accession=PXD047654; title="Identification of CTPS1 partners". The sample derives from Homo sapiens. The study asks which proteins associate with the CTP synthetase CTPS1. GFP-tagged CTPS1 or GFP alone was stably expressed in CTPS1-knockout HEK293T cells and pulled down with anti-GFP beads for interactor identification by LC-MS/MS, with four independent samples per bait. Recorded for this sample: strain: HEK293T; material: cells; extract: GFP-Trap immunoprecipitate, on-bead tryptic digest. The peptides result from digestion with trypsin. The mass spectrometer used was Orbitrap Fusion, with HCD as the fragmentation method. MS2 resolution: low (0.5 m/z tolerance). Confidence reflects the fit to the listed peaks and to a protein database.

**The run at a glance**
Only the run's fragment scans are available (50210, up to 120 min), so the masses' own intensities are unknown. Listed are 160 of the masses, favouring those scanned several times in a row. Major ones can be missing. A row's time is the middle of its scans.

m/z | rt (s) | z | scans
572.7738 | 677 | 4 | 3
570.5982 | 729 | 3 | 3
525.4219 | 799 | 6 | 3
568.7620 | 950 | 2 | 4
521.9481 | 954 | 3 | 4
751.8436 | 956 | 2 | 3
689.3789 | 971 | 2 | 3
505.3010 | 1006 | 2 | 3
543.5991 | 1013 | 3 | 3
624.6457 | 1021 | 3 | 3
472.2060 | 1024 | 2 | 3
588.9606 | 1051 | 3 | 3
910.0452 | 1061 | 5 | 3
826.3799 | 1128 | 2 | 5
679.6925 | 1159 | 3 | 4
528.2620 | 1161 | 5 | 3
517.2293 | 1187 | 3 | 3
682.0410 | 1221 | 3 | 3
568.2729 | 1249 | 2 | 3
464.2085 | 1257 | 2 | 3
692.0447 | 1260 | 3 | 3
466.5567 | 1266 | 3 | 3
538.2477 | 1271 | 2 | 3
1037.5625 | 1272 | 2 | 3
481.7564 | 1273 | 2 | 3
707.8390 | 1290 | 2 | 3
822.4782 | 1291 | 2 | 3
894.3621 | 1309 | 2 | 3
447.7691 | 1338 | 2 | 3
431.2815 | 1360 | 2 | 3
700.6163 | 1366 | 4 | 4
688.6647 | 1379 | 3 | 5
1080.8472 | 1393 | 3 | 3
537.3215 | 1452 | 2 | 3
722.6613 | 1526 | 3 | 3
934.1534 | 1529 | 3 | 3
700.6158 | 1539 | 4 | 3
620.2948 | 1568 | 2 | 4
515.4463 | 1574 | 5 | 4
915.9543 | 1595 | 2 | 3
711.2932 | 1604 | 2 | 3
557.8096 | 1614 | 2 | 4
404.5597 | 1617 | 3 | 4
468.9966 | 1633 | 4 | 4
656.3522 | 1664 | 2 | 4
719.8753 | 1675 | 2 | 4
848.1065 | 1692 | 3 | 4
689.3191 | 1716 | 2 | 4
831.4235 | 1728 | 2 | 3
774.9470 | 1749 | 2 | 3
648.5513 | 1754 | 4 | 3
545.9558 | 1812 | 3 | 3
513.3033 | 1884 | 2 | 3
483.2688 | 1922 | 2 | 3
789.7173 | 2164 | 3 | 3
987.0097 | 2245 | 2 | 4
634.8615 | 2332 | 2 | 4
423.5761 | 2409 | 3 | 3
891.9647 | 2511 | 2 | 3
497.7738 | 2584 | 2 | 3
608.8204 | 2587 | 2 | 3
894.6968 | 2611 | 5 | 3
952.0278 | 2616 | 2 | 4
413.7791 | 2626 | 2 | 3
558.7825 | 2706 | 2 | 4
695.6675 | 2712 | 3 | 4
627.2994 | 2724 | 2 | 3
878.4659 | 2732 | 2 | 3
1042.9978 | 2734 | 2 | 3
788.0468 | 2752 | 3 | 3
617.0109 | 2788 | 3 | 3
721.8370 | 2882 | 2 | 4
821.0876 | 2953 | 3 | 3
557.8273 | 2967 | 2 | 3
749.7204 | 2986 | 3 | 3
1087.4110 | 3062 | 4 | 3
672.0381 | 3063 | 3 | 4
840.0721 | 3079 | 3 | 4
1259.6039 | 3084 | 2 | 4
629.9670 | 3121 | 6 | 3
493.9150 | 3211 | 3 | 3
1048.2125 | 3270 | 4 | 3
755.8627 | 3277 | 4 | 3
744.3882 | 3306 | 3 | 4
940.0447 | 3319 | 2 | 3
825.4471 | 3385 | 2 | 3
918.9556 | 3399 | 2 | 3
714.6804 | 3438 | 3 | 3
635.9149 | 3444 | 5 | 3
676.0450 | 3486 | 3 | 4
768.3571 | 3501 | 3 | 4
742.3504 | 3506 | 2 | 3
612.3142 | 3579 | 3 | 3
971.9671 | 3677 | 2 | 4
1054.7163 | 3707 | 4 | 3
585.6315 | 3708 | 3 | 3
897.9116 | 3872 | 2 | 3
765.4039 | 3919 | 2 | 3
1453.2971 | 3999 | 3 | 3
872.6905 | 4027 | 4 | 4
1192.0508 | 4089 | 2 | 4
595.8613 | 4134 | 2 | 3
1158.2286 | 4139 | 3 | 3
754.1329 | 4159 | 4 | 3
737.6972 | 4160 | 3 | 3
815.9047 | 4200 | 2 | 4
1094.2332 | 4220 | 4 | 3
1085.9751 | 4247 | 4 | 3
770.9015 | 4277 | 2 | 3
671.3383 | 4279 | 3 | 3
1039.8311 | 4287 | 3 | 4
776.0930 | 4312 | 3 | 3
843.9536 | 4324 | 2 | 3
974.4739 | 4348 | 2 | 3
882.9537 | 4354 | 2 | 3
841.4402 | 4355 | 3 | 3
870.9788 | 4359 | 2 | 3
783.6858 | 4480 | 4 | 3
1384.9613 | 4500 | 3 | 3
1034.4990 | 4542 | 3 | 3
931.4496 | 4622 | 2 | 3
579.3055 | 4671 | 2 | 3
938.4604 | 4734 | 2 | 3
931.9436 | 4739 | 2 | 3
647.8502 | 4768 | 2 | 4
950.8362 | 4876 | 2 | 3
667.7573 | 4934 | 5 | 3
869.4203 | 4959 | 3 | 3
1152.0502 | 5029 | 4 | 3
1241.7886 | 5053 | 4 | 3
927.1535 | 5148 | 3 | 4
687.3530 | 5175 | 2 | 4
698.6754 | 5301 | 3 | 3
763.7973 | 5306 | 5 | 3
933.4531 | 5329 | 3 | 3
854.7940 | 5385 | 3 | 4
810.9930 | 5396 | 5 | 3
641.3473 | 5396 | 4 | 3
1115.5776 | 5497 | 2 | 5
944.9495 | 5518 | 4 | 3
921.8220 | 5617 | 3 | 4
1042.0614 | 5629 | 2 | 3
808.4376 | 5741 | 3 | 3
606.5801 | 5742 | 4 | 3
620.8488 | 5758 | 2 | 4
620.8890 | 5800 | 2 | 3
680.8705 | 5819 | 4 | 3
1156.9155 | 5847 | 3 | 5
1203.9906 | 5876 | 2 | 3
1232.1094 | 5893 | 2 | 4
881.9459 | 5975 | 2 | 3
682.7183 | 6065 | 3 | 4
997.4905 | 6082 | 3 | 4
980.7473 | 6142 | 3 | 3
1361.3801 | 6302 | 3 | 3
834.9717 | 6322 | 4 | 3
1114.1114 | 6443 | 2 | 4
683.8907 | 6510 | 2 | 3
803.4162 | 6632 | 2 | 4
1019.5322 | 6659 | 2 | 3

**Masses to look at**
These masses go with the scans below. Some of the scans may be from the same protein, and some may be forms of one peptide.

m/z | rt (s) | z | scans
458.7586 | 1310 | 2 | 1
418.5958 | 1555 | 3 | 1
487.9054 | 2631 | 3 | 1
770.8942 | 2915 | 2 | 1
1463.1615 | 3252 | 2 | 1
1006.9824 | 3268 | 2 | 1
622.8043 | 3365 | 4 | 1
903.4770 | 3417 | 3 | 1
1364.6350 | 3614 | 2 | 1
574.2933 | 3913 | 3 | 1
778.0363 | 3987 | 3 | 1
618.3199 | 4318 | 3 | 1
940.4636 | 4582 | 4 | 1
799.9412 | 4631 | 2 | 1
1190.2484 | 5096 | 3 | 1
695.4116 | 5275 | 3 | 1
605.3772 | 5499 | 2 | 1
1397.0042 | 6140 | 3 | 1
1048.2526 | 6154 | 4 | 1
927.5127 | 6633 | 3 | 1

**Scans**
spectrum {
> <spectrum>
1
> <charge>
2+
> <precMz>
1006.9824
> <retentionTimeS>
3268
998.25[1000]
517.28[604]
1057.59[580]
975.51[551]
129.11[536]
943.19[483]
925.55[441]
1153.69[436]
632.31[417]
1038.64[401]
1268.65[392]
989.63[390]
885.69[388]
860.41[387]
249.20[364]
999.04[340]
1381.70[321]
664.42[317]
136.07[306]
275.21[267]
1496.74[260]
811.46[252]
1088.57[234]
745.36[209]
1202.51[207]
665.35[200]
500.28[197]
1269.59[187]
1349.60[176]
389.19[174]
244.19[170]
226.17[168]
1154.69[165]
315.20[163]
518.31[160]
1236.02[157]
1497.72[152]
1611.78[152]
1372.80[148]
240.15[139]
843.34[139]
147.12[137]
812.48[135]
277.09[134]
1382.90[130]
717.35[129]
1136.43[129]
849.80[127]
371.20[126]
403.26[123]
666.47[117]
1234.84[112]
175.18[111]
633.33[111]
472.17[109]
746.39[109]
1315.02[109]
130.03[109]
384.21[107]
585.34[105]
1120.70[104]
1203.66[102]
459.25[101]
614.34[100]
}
Proposed sequence: KDASDDLDDLNFFNQKK
Probability: 0.99
Annotation: 147.12 = y1, 275.21 = y2, 403.26 = y3, 664.42 = y5, 811.46 = y6, 925.55 = y7, 1038.64 = y8, 1153.69 = y9, 1268.65 = y10, 1381.70 = y11, 1611.78 = y13, 885.69 = y15++, 943.19 = y16++, 244.19 = b2, 315.20 = b3, 632.31 = b6, 745.36 = b7, 860.41 = b8, 975.51 = b9, 1088.57 = b10, 1202.51 = b11, 1349.60 = b12, 129.11 = y1-H2O, 226.17 = b2-H2O, 384.21 = b4-H2O, 614.34 = b6-H2O, 843.34 = b8-NH3, 717.35 = a7, 500.28 = b5-NH3 or y4-NH3, 517.28 = b5 or y4, 1496.74 = y12 or b13, 998.25 = precursor-H2O++, 633.33 = b6 isotope, 746.39 = b7 isotope, 812.48 = y6 isotope, 1154.69 = y9 isotope, 1203.66 = b11 isotope, 1269.59 = y10 isotope, 1382.90 = y11 isotope

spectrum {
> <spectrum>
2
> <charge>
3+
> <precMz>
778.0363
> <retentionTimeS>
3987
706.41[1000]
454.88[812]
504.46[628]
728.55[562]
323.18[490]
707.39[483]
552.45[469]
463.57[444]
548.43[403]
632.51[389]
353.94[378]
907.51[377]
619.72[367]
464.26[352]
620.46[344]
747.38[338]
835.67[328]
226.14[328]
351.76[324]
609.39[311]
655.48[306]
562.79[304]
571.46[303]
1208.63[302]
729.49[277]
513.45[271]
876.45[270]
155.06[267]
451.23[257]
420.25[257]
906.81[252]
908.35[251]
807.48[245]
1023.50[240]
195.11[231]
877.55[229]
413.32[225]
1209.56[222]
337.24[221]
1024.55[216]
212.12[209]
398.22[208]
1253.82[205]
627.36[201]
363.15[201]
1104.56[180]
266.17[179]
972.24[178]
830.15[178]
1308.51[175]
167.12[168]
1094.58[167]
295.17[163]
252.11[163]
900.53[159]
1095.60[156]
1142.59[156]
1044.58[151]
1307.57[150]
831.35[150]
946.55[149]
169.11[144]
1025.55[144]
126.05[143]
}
Proposed sequence: DTRSDHLTVVNAFEGWEEAR
Probability: 0.90
Annotation: 504.46 = y4, 747.38 = y6, 876.45 = y7, 1023.50 = y8, 1094.58 = y9, 1208.63 = y10, 1307.57 = y11, 706.41 = y18+++, 413.32 = b7++, 513.45 = b9++, 562.79 = b10++, 619.72 = b11++, 655.48 = b12++, 807.48 = b7-H2O, 1209.56 = y10 isotope

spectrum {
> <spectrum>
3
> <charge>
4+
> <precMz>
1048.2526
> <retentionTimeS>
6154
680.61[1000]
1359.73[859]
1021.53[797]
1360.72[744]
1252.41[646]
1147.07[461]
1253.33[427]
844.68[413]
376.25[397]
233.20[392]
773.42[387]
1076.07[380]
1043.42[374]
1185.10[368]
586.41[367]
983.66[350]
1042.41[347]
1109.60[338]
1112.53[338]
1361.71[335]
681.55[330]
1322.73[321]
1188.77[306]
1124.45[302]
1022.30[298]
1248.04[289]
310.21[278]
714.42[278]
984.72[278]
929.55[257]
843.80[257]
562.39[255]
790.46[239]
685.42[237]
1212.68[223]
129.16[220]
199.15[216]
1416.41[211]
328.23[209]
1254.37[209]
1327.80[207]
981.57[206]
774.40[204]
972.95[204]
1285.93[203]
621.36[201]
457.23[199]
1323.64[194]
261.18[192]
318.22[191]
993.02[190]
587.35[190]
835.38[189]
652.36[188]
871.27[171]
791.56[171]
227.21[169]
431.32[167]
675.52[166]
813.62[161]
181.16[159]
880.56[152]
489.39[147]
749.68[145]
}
Proposed sequence: IFDIDEAEEGVKDLKIESDVQEPTEPEDDLDIMLGNK picked at isotope +1
Probability: 0.85
Annotation: 318.22 = y3, 431.32 = y4, 562.39 = y5, 675.52 = y6, 790.46 = y7, 1359.73 = y12, 680.61 = y12++, 843.80 = y15++, 376.25 = b3, 489.39 = b4, 749.68 = b20+++, 1252.41 = b22++, 835.38 = b22+++, 129.16 = y1-H2O, 233.20 = a2, 261.18 = y2 or b2, 1360.72 = y12 isotope

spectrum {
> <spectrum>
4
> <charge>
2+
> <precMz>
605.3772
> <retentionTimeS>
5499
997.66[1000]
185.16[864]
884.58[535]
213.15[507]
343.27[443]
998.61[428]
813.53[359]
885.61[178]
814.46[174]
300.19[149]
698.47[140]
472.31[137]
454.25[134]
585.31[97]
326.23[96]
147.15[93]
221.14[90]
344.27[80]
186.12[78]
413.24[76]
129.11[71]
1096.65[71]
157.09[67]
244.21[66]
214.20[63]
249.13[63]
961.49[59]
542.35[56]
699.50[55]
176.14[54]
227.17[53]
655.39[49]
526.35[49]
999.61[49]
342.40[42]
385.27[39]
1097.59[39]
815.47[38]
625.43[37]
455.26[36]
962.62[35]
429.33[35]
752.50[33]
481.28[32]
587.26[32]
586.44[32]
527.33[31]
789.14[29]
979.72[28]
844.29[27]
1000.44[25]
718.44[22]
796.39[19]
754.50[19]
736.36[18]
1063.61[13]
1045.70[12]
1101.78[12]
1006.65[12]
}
Proposed sequence: LVLADLLEPVK
Probability: 0.99
Annotation: 147.15 = y1, 343.27 = y3, 472.31 = y4, 585.31 = y5, 698.47 = y6, 813.53 = y7, 884.58 = y8, 997.66 = y9, 1096.65 = y10, 213.15 = b2, 326.23 = b3, 625.43 = b6, 1063.61 = b10, 129.11 = y1-H2O, 454.25 = y4-H2O, 979.72 = y9-H2O, 1045.70 = b10-H2O, 185.16 = a2, 586.44 = y5 isotope, 699.50 = y6 isotope, 814.46 = y7 isotope, 885.61 = y8 isotope, 998.61 = y9 isotope, 1097.59 = y10 isotope

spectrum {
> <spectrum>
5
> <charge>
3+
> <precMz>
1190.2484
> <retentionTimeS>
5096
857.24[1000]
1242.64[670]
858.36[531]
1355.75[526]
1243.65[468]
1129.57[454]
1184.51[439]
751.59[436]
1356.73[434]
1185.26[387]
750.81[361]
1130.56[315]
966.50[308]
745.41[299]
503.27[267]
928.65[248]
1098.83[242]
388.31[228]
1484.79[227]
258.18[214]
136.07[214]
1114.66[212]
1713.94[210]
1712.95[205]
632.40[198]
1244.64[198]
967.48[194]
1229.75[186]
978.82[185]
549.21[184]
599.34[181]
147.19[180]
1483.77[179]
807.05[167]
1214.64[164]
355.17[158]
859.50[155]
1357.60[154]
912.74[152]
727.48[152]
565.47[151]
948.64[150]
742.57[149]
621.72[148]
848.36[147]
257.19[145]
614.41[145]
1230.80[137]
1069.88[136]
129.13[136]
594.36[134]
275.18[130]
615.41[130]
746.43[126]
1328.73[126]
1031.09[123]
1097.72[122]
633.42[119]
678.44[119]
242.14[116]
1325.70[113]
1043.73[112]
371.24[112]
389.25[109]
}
Proposed sequence: SYIDRDSEYLLQENEPDGTLDQKLLEDLQK picked at isotope +1
Probability: 0.50
Other possibilities: SYIDRDSEYLLQEN(deam)EPDGTLDQKLLEDLQK (0.10); SYIDRDSEYLLQENEPDGTLDQ(deam)KLLEDLQK (0.05)
Annotation, assuming the first: 147.19 = y1, 275.18 = y2, 388.31 = y3, 503.27 = y4, 632.40 = y5, 745.41 = y6, 1114.66 = y9, 1229.75 = y10, 1712.95 = y15, 857.24 = y15++, 966.50 = b8, 1129.57 = b9, 565.47 = b9++, 1242.64 = b10, 678.44 = b11++, 1483.77 = b12, 742.57 = b12++, 807.05 = b13++, 928.65 = b15++, 129.13 = y1-H2O, 257.19 = y2-H2O, 258.18 = y2-NH3, 371.24 = y3-NH3, 614.41 = y5-H2O, 727.48 = y6-H2O, 1097.72 = y9-NH3, 1325.70 = y11-NH3, 912.74 = y16-H2O++, 1214.64 = a10, 978.82 = y17++ or y25+++, 1098.83 = b28+++ or y19-NH3++, 1355.75 = b11 or b23++, 136.07 = immonium Y, 746.43 = y6 isotope, 967.48 = b8 isotope, 1130.56 = b9 isotope, 1230.80 = y10 isotope, 1243.65 = b10 isotope, 1713.94 = y15 isotope

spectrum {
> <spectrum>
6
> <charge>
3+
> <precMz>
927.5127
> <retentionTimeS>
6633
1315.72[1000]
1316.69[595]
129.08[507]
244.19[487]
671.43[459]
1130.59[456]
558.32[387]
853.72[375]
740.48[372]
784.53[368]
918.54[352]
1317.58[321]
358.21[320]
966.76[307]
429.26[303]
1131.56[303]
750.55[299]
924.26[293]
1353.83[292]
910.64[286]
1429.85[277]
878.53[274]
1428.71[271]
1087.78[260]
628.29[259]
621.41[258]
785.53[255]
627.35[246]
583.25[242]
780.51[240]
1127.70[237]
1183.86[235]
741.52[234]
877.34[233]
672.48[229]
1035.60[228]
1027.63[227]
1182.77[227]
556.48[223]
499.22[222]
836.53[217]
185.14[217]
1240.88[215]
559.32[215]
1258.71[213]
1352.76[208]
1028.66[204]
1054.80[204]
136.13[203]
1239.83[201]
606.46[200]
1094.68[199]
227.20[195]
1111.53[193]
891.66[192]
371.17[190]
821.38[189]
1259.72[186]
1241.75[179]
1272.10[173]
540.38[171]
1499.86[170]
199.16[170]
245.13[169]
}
Proposed sequence: LKNTGLLLLSEVALGQCNELLEANPK
Probability: 0.99
Annotation: 244.19 = y2, 358.21 = y3, 429.26 = y4, 558.32 = y5, 671.43 = y6, 784.53 = y7, 1027.63 = y9, 1130.59 = y10, 1258.71 = y11, 1315.72 = y12, 1428.71 = y13, 1499.86 = y14, 750.55 = y14++, 627.35 = b6, 740.48 = b7, 853.72 = b8, 966.76 = b9, 1182.77 = b11, 1352.76 = b13, 129.08 = y1-H2O, 227.20 = y2-NH3, 540.38 = y5-H2O, 836.53 = b8-NH3, 1035.60 = b10-H2O, 672.48 = y6 isotope, 741.52 = b7 isotope, 1131.56 = y10 isotope, 1259.72 = y11 isotope, 1316.69 = y12 isotope, 1429.85 = y13 isotope

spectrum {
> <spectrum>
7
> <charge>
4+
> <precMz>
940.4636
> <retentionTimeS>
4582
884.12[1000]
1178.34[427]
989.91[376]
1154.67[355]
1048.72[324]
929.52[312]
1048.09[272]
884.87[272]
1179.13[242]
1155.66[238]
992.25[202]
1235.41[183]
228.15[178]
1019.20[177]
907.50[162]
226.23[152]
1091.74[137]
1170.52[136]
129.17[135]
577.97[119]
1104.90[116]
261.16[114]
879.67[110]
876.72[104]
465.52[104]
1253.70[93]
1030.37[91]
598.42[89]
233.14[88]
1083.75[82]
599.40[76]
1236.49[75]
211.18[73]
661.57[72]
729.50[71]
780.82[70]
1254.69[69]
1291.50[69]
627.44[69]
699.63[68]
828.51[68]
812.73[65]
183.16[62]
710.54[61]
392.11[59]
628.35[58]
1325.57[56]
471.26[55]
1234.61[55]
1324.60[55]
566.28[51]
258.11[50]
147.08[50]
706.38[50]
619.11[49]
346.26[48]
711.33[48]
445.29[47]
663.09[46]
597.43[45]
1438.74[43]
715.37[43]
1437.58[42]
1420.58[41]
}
Proposed sequence: INPYMSSPC(triox)HIEMILTEKEQIVPKPEEEVAQK
Probability: 0.80
Annotation: 147.08 = y1, 346.26 = y3, 445.29 = y4, 929.52 = y8, 465.52 = y8++, 1154.67 = y10, 577.97 = y10++, 627.44 = y11++, 812.73 = y14++, 876.72 = y15++, 661.57 = y17+++, 1048.09 = y18++, 1104.90 = y19++, 1170.52 = y20++, 1234.61 = y21++, 989.91 = y25+++, 228.15 = b2, 706.38 = b6, 1420.58 = b12, 129.17 = y1-H2O, 258.11 = y2-NH3, 211.18 = b2-NH3, 471.26 = b4-NH3, 1178.34 = b10 or y30+++, 1253.70 = y11 or b21++, 1155.66 = y10 isotope

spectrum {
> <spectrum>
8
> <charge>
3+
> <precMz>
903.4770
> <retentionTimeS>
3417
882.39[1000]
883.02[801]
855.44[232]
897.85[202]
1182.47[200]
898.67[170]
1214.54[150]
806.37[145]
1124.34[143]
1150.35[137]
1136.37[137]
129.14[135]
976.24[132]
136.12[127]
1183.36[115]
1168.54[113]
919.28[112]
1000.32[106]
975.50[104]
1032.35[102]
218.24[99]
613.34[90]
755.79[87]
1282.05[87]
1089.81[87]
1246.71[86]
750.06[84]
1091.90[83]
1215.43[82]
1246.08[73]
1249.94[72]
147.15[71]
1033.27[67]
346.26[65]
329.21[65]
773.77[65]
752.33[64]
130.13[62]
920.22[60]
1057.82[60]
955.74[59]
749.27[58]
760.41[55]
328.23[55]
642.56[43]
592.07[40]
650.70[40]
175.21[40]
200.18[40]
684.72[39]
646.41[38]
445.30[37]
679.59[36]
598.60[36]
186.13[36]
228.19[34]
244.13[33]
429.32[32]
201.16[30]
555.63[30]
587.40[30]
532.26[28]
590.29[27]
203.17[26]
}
Proposed sequence: AVVHM(ox)DERREEQIVQLLNSVQAK
Probability: 0.99
Annotation: 147.15 = y1, 218.24 = y2, 346.26 = y3, 445.30 = y4, 532.26 = y5, 646.41 = y6, 919.28 = b15++, 613.34 = b15+++, 975.50 = b16++, 1032.35 = b17++, 755.79 = b19+++, 1182.47 = b20++, 1246.08 = b21++, 1282.05 = b22++, 129.14 = y1-H2O, 200.18 = y2-H2O, 328.23 = y3-H2O, 329.21 = y3-NH3, 897.85 = precursor-H2O+++

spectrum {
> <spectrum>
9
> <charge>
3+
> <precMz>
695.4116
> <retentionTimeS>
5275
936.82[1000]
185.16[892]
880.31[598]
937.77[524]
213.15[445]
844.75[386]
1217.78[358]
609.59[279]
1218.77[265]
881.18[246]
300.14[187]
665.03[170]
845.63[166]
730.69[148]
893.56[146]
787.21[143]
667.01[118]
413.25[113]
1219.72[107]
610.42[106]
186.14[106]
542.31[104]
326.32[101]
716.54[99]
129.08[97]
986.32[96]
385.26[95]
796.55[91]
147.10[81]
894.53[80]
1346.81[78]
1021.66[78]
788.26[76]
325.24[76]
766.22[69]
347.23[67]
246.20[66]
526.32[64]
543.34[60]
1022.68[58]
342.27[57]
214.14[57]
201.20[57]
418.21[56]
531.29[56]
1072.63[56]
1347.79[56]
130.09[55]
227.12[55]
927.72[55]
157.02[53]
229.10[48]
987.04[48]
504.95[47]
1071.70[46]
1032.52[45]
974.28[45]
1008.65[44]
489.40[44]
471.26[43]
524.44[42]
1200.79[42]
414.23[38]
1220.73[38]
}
Compared with scan 4, this peptide measures about 874.47 Da heavier. Shared peaks include scan 4's b2, b3 and y1. Shifted by that mass: that scan's y3 to 1217.78 (y12 here), y4 to 1346.81 (y13 here).
Proposed sequence: LVLADLLEPVKTSSSLATVK
Probability: 0.99
Annotation: 147.10 = y1, 246.20 = y2, 347.23 = y3, 418.21 = y4, 531.29 = y5, 893.56 = y9, 1021.66 = y10, 1217.78 = y12, 609.59 = y12++, 1346.81 = y13, 730.69 = y14++, 787.21 = y15++, 844.75 = y16++, 880.31 = y17++, 936.82 = y18++, 986.32 = y19++, 213.15 = b2, 326.32 = b3, 129.08 = y1-H2O, 1200.79 = y12-NH3, 665.03 = y13-H2O++, 927.72 = y18-H2O++, 185.16 = a2, 894.53 = y9 isotope, 1022.68 = y10 isotope, 1218.77 = y12 isotope, 1347.79 = y13 isotope

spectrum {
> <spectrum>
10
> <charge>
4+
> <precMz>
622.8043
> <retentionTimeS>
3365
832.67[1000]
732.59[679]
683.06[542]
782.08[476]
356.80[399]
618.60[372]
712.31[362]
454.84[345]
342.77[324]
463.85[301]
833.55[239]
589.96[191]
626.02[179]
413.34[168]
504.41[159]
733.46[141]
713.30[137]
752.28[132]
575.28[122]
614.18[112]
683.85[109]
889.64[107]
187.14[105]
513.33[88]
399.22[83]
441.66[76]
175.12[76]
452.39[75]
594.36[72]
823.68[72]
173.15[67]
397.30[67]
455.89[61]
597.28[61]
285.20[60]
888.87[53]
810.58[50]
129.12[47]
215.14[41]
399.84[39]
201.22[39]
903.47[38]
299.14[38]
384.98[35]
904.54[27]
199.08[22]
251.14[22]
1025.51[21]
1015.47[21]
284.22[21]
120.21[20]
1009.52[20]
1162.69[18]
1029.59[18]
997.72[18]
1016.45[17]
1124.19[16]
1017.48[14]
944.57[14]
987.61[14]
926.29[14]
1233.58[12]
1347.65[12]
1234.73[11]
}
Proposed sequence: DTRSDHLTVVNAFEGWEEARR
Probability: 0.99
Annotation: 175.12 = y1, 903.47 = y7, 452.39 = y7++, 626.02 = y10++, 683.06 = y11++, 732.59 = y12++, 782.08 = y13++, 832.67 = y14++, 888.87 = y15++, 187.14 = b3++, 575.28 = b5, 712.31 = b6, 356.80 = b6++, 413.34 = b7++, 463.85 = b8++, 1025.51 = b9, 752.28 = y19-H2O+++, 199.08 = b2-H2O, 504.41 = b9-H2O++, 513.33 = b9++ or y4-H2O, 618.60 = precursor-H2O++++, 120.21 = immonium F, 713.30 = b6 isotope, 904.54 = y7 isotope

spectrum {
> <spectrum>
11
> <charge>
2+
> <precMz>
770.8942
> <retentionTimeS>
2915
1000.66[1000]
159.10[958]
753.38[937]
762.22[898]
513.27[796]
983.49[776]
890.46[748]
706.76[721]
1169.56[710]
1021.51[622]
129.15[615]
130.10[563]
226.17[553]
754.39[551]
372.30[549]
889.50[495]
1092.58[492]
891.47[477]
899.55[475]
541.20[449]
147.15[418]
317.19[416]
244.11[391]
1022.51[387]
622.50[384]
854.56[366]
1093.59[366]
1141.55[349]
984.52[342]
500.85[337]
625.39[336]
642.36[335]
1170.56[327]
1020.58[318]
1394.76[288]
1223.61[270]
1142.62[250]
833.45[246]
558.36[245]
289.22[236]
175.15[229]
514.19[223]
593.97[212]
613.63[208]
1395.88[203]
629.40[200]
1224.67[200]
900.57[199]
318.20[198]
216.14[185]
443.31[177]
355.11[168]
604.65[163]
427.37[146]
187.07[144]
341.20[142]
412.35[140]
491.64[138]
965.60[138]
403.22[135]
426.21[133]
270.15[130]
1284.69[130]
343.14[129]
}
Proposed sequence: (pyro)-QWGWTQGRWPKK
Probability: 0.99
Annotation: 147.15 = y1, 372.30 = y3, 558.36 = y4, 899.55 = y7, 1000.66 = y8, 500.85 = y8++, 593.97 = y9++, 622.50 = y10++, 355.11 = b3, 541.20 = b4, 642.36 = b5, 983.49 = b8, 1169.56 = b9, 1394.76 = b11, 129.15 = y1-H2O, 753.38 = b6-NH3, 270.15 = a2, 513.27 = a4, 762.22 = precursor-H2O++, 159.10 = immonium W, 754.39 = b6-NH3 isotope, 900.57 = y7 isotope, 984.52 = b8 isotope, 1170.56 = b9 isotope, 1395.88 = b11 isotope

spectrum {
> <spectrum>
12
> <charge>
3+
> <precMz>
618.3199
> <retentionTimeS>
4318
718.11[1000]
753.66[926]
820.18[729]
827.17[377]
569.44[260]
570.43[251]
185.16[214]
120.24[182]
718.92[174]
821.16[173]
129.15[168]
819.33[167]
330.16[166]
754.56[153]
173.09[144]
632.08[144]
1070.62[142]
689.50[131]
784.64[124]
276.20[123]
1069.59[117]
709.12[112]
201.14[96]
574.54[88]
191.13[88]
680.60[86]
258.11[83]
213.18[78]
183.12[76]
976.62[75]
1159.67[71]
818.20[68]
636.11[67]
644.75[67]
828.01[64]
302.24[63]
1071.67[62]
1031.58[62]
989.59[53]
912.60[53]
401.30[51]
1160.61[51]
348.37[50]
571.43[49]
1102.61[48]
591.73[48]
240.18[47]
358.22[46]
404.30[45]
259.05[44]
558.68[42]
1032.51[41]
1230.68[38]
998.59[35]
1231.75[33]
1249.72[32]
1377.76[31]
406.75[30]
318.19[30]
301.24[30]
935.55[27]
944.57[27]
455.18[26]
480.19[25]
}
Proposed sequence: EAFAGDDVIRDFLKEK
Probability: 0.99
Annotation: 276.20 = y2, 404.30 = y3, 935.55 = y7, 574.54 = y9++, 632.08 = y10++, 1377.76 = y11, 689.50 = y11++, 718.11 = y12++, 753.66 = y13++, 827.17 = y14++, 201.14 = b2, 129.15 = y1-H2O, 258.11 = y2-H2O, 1031.58 = y8-NH3, 680.60 = y11-H2O++, 709.12 = y12-H2O++, 183.12 = b2-H2O, 330.16 = b3-H2O, 401.30 = b4-H2O, 173.09 = a2, 120.24 = immonium F, 1032.51 = y8-NH3 isotope

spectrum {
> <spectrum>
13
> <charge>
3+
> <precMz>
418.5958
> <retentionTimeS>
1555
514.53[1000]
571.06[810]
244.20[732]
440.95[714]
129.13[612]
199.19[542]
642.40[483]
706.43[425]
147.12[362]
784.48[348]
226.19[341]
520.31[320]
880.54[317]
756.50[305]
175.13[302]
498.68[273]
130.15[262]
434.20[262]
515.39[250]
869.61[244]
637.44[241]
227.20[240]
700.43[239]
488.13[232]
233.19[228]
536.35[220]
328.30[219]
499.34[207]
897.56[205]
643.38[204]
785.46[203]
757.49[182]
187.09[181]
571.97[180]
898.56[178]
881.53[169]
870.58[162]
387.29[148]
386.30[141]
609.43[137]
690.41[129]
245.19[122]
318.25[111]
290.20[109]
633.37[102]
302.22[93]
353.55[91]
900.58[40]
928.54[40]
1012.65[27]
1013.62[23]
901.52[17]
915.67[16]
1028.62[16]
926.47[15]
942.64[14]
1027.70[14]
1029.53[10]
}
Proposed sequence: KPKYIHNLLK
Probability: 0.80
Annotation: 147.12 = y1, 187.09 = y3++, 244.20 = y4++, 900.58 = y7, 1028.62 = y8, 514.53 = y8++, 226.19 = b2, 129.13 = y1-H2O, 499.34 = b4-H2O, 901.52 = y7 isotope, 1029.53 = y8 isotope

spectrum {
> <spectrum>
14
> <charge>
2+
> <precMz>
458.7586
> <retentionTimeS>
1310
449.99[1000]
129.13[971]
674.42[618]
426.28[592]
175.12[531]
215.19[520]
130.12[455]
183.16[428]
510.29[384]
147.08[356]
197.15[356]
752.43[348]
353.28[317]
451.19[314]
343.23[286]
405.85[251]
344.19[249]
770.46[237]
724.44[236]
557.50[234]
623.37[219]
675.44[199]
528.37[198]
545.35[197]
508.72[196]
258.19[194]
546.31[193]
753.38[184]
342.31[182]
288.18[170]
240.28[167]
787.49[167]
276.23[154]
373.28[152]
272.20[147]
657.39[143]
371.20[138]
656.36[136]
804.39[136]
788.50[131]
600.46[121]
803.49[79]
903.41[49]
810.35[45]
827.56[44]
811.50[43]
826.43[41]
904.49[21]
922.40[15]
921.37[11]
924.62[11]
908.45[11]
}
Proposed sequence: ELQTQGIK
Probability: 0.85
Annotation: 147.08 = y1, 674.42 = y6, 787.49 = y7, 371.20 = b3, 600.46 = b5, 657.39 = b6, 770.46 = b7, 129.13 = y1-H2O, 528.37 = y5-H2O, 656.36 = y6-H2O, 353.28 = b3-H2O, 752.43 = b7-H2O, 215.19 = a2, 343.23 = a3, 449.99 = precursor-H2O++, 675.44 = y6 isotope

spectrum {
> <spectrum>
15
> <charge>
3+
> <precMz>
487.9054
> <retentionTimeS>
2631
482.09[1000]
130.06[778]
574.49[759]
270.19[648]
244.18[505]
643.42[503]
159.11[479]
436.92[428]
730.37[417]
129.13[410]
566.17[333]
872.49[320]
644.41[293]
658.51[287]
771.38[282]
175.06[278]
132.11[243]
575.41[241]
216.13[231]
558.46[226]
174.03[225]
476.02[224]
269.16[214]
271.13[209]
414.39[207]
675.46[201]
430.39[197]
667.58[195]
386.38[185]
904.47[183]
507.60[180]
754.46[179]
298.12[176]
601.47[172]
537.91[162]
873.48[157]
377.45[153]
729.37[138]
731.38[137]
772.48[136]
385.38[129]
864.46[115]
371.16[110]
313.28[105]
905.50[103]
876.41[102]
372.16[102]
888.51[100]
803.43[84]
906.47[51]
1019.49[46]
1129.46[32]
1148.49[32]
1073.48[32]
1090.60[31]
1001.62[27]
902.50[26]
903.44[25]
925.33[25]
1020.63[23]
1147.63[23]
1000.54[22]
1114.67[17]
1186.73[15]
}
Proposed sequence: QWGW(diox)TQGRWPK
Probability: 0.90
Annotation: 244.18 = y2, 430.39 = y3, 643.42 = y5, 771.38 = y6, 386.38 = y6++, 872.49 = y7, 436.92 = y7++, 1090.60 = y8, 1147.63 = y9, 574.49 = y9++, 667.58 = y10++, 876.41 = b7, 129.13 = y1-H2O, 130.06 = y1-NH3, 754.46 = y6-NH3, 1073.48 = y8-NH3, 1129.46 = y9-H2O, 298.12 = b2-NH3, 658.51 = b10++ or y10-H2O++, 482.09 = precursor-H2O+++, 159.11 = immonium W, 772.48 = y6 isotope, 873.48 = y7 isotope

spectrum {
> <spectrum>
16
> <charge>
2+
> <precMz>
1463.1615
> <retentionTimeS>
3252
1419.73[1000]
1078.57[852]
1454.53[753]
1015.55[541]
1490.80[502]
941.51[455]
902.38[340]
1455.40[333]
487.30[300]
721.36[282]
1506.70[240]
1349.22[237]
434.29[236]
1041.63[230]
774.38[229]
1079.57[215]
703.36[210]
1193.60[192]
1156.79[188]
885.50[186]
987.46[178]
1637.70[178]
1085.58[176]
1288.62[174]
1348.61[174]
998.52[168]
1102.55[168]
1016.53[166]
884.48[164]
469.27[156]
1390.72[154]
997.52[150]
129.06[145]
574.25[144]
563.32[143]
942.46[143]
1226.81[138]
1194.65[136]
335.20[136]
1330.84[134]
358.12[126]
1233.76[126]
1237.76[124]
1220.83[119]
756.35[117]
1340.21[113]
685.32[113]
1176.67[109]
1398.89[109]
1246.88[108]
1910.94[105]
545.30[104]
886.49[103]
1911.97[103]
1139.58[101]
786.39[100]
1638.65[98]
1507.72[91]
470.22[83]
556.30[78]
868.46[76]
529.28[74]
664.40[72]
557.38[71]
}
Proposed sequence: NDKESEAQISWFAPEDHGYGTEVSTK
Probability: 0.99
Annotation: 335.20 = y3, 434.29 = y4, 563.32 = y5, 664.40 = y6, 721.36 = y7, 884.48 = y8, 941.51 = y9, 1078.57 = y10, 1193.60 = y11, 1419.73 = y13, 1490.80 = y14, 1637.70 = y15, 1910.94 = y17, 1176.67 = y21++, 1348.61 = y24++, 358.12 = b3, 487.30 = b4, 574.25 = b5, 703.36 = b6, 774.38 = b7, 902.38 = b8, 1015.55 = b9, 1102.55 = b10, 1288.62 = b11, 1506.70 = b13, 129.06 = y1-H2O, 545.30 = y5-H2O, 469.27 = b4-H2O, 556.30 = b5-H2O, 685.32 = b6-H2O, 756.35 = b7-H2O, 885.50 = b8-NH3, 997.52 = b9-H2O, 998.52 = b9-NH3, 1085.58 = b10-NH3, 987.46 = a9, 1454.53 = precursor-H2O++, 886.49 = b8-NH3 isotope, 942.46 = y9 isotope, 1016.53 = b9 isotope, 1079.57 = y10 isotope, 1194.65 = y11 isotope, 1507.72 = b13 isotope, 1638.65 = y15 isotope, 1911.97 = y17 isotope

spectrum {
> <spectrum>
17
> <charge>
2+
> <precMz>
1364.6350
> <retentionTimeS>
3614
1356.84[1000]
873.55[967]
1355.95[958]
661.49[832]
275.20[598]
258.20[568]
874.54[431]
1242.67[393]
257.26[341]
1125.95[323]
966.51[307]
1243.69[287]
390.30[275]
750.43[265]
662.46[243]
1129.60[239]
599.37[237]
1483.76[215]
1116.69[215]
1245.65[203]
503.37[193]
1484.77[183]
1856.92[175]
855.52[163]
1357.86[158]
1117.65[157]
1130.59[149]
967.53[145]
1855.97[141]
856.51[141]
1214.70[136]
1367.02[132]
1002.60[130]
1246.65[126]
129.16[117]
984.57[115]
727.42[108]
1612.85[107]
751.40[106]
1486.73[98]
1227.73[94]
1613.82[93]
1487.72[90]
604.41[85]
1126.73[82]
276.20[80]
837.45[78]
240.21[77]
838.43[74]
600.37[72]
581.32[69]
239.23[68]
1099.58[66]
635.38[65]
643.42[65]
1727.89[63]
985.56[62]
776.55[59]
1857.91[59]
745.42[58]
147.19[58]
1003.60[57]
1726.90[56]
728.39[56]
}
Proposed sequence: SYIDRDSEYLLQENEPDGTLDQK
Probability: 0.99
Annotation: 147.19 = y1, 275.20 = y2, 390.30 = y3, 503.37 = y4, 604.41 = y5, 661.49 = y6, 776.55 = y7, 873.55 = y8, 1002.60 = y9, 1116.69 = y10, 1245.65 = y11, 1486.73 = y13, 1125.95 = y19++, 635.38 = b5, 750.43 = b6, 837.45 = b7, 966.51 = b8, 1129.60 = b9, 1242.67 = b10, 1483.76 = b12, 1612.85 = b13, 1726.90 = b14, 1855.97 = b15, 129.16 = y1-H2O, 257.26 = y2-H2O, 258.20 = y2-NH3, 643.42 = y6-H2O, 855.52 = y8-H2O, 984.57 = y9-H2O, 1099.58 = y10-NH3, 1214.70 = a10, 1227.73 = b21++ or y11-H2O, 1355.95 = precursor-H2O++, 662.46 = y6 isotope, 751.40 = b6 isotope, 874.54 = y8 isotope, 967.53 = b8 isotope, 1003.60 = y9 isotope, 1117.65 = y10 isotope, 1130.59 = b9 isotope, 1243.69 = b10 isotope, 1246.65 = y11 isotope, 1484.77 = b12 isotope, 1487.72 = y13 isotope, 1613.82 = b13 isotope, 1727.89 = b14 isotope, 1856.92 = b15 isotope

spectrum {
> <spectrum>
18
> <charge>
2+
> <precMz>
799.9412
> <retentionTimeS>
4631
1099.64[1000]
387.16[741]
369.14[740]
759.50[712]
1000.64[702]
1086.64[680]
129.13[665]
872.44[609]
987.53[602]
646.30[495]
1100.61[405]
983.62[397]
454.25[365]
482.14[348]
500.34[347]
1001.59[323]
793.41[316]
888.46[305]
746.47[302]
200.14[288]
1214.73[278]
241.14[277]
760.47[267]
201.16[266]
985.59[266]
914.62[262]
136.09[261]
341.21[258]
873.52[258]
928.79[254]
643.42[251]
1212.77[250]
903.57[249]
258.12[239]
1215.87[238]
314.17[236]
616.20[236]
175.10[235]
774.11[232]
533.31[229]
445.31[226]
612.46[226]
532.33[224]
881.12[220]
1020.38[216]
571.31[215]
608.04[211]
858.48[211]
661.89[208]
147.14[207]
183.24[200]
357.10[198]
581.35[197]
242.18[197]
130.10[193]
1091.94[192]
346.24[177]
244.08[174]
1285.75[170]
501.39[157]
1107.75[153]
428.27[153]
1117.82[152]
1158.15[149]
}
Compared with scan 8, this peptide measures about 1109.54 Da lighter. Shared peaks include that scan's y1, y3, y4, y5 and y6.
Proposed sequence: EEQIVQLLNSVQAK
Probability: 0.99
Annotation: 147.14 = y1, 346.24 = y3, 445.31 = y4, 532.33 = y5, 646.30 = y6, 759.50 = y7, 872.44 = y8, 1000.64 = y9, 1099.64 = y10, 1212.77 = y11, 387.16 = b3, 500.34 = b4, 129.13 = y1-H2O, 200.14 = y2-H2O, 241.14 = b2-H2O, 369.14 = b3-H2O, 482.14 = b4-H2O, 581.35 = b5-H2O, 571.31 = a5, 501.39 = b4 isotope, 760.47 = y7 isotope, 873.52 = y8 isotope, 1001.59 = y9 isotope, 1100.61 = y10 isotope

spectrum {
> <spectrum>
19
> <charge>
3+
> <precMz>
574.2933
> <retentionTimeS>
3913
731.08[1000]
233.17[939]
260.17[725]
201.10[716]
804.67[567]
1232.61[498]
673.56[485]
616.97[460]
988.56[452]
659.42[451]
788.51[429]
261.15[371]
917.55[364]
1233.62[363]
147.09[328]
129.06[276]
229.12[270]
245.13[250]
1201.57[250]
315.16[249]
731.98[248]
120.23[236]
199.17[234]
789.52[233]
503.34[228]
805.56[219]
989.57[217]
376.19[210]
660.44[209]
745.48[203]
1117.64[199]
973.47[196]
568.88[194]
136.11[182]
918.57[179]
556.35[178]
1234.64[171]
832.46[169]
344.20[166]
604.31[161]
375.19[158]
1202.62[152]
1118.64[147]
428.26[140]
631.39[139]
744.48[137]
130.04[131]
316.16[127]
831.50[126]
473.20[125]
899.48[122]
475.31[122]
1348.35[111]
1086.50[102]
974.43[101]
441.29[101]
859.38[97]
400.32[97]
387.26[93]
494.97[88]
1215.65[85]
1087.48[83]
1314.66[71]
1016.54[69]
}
Proposed sequence: IFDIDEAEEGVKDLK
Probability: 0.99
Annotation: 147.09 = y1, 260.17 = y2, 375.19 = y3, 503.34 = y4, 659.42 = y6, 788.51 = y7, 917.55 = y8, 988.56 = y9, 494.97 = y9++, 1117.64 = y10, 1232.61 = y11, 616.97 = y11++, 673.56 = y12++, 731.08 = y13++, 804.67 = y14++, 376.19 = b3, 604.31 = b5, 129.06 = y1-H2O, 899.48 = y8-H2O, 233.17 = a2, 120.23 = immonium F, 660.44 = y6 isotope, 789.52 = y7 isotope, 918.57 = y8 isotope, 989.57 = y9 isotope, 1118.64 = y10 isotope, 1233.62 = y11 isotope

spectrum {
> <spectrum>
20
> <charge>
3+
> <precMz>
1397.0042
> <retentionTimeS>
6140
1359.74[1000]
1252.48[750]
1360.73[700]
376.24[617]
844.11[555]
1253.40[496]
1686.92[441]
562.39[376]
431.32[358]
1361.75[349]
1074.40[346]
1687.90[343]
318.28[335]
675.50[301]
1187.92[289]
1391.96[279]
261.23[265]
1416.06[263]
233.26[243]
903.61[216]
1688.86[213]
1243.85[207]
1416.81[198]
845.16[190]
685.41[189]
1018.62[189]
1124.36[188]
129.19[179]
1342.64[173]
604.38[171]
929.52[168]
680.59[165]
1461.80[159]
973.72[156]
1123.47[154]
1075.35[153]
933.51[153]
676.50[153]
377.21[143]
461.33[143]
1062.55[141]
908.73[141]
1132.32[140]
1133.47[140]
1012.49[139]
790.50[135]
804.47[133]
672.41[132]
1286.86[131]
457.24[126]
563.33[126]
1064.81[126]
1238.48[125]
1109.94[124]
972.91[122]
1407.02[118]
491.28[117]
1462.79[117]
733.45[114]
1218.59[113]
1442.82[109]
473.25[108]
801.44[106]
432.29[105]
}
Proposed sequence: IFDIDEAEEGVKDLKIESDVQEPTEPEDDLDIMLGNK
Probability: 0.99
Annotation: 318.28 = y3, 431.32 = y4, 562.39 = y5, 675.50 = y6, 790.50 = y7, 903.61 = y8, 1018.62 = y9, 1359.74 = y12, 680.59 = y12++, 1686.92 = y15, 844.11 = y15++, 376.24 = b3, 604.38 = b5, 733.45 = b6, 804.47 = b7, 933.51 = b8, 1062.55 = b9, 1218.59 = b11, 1461.80 = b13, 1074.40 = b19++, 1252.48 = b22++, 1416.06 = b25++, 129.19 = y1-H2O, 233.26 = a2, 461.33 = a4, 261.23 = y2 or b2, 908.73 = b16++ or y16++, 1187.92 = b21++ or y21++, 377.21 = b3 isotope, 432.29 = y4 isotope, 563.33 = y5 isotope, 676.50 = y6 isotope, 1360.73 = y12 isotope, 1462.79 = b13 isotope, 1687.90 = y15 isotope

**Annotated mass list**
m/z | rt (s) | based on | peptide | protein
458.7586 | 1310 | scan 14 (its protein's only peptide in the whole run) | ELQTQGIK | NAALADL1 (rests on one peptide)
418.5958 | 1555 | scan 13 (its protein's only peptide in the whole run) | KPKYIHNLLK (uncertain) | NSRP1, if the peptide is right (rests on one peptide)
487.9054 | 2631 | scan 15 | QWGW(diox)TQGRWPK | RPL17
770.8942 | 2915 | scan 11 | (pyro)-QWGWTQGRWPKK | RPL17
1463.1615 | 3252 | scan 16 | NDKESEAQISWFAPEDHGYGTEVSTK | DHX36
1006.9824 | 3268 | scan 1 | KDASDDLDDLNFFNQKK | EIF2S2
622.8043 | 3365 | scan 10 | DTRSDHLTVVNAFEGWEEARR | DHX36
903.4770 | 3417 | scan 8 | AVVHM(ox)DERREEQIVQLLNSVQAK | DHX36
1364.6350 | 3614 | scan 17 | SYIDRDSEYLLQENEPDGTLDQK | DHX36
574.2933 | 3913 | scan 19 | IFDIDEAEEGVKDLK | EIF2S2
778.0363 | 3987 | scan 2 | DTRSDHLTVVNAFEGWEEAR | DHX36
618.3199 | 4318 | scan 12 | EAFAGDDVIRDFLKEK | UTP14A (or a close relative)
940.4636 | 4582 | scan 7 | INPYMSSPC(triox)HIEMILTEKEQIVPKPEEEVAQK (uncertain) | RPL17, if the peptide is right
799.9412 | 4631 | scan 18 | EEQIVQLLNSVQAK | DHX36
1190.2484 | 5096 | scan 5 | SYIDRDSEYLLQENEPDGTLDQKLLEDLQK picked at isotope +1 (only a guess) | DHX36, if the peptide is right
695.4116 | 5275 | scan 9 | LVLADLLEPVKTSSSLATVK | UTP14A
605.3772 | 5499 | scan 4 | LVLADLLEPVK | UTP14A
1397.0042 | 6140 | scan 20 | IFDIDEAEEGVKDLKIESDVQEPTEPEDDLDIMLGNK | EIF2S2
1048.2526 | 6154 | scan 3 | IFDIDEAEEGVKDLKIESDVQEPTEPEDDLDIMLGNK picked at isotope +1 | EIF2S2
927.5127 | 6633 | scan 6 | LKNTGLLLLSEVALGQCNELLEANPK | PARP2

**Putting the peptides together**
- Scans 1, 3, 19 and 20: 3 peptides of Eukaryotic translation initiation factor 2 subunit 2 (EIF2S2, P20042). These scans cover residues 64-80 and 88-124 of its 333 residues.
- Scans 2, 8, 10, 16, 17 and 18: 6 peptides of ATP-dependent DNA/RNA helicase DHX36 (DHX36, Q9H2U1). These scans cover residues 83-131, 161-183 and 751-771 of its 1008 residues. Scan 5 may belong here too.
- Scans 4, 9 and 12: 3 peptides of U3 small nucleolar RNA-associated protein 14 homolog A (UTP14A, Q9BVJ6). These scans cover residues 85-104 and 597-612 of its 771 residues. 1 of the peptides could also come from a close relative.
- Scans 11 and 15: 2 peptides of Large ribosomal subunit protein uL22 (RPL17, P18621). These scans cover residues 75-86 of its 184 residues. Scan 7 may belong here too.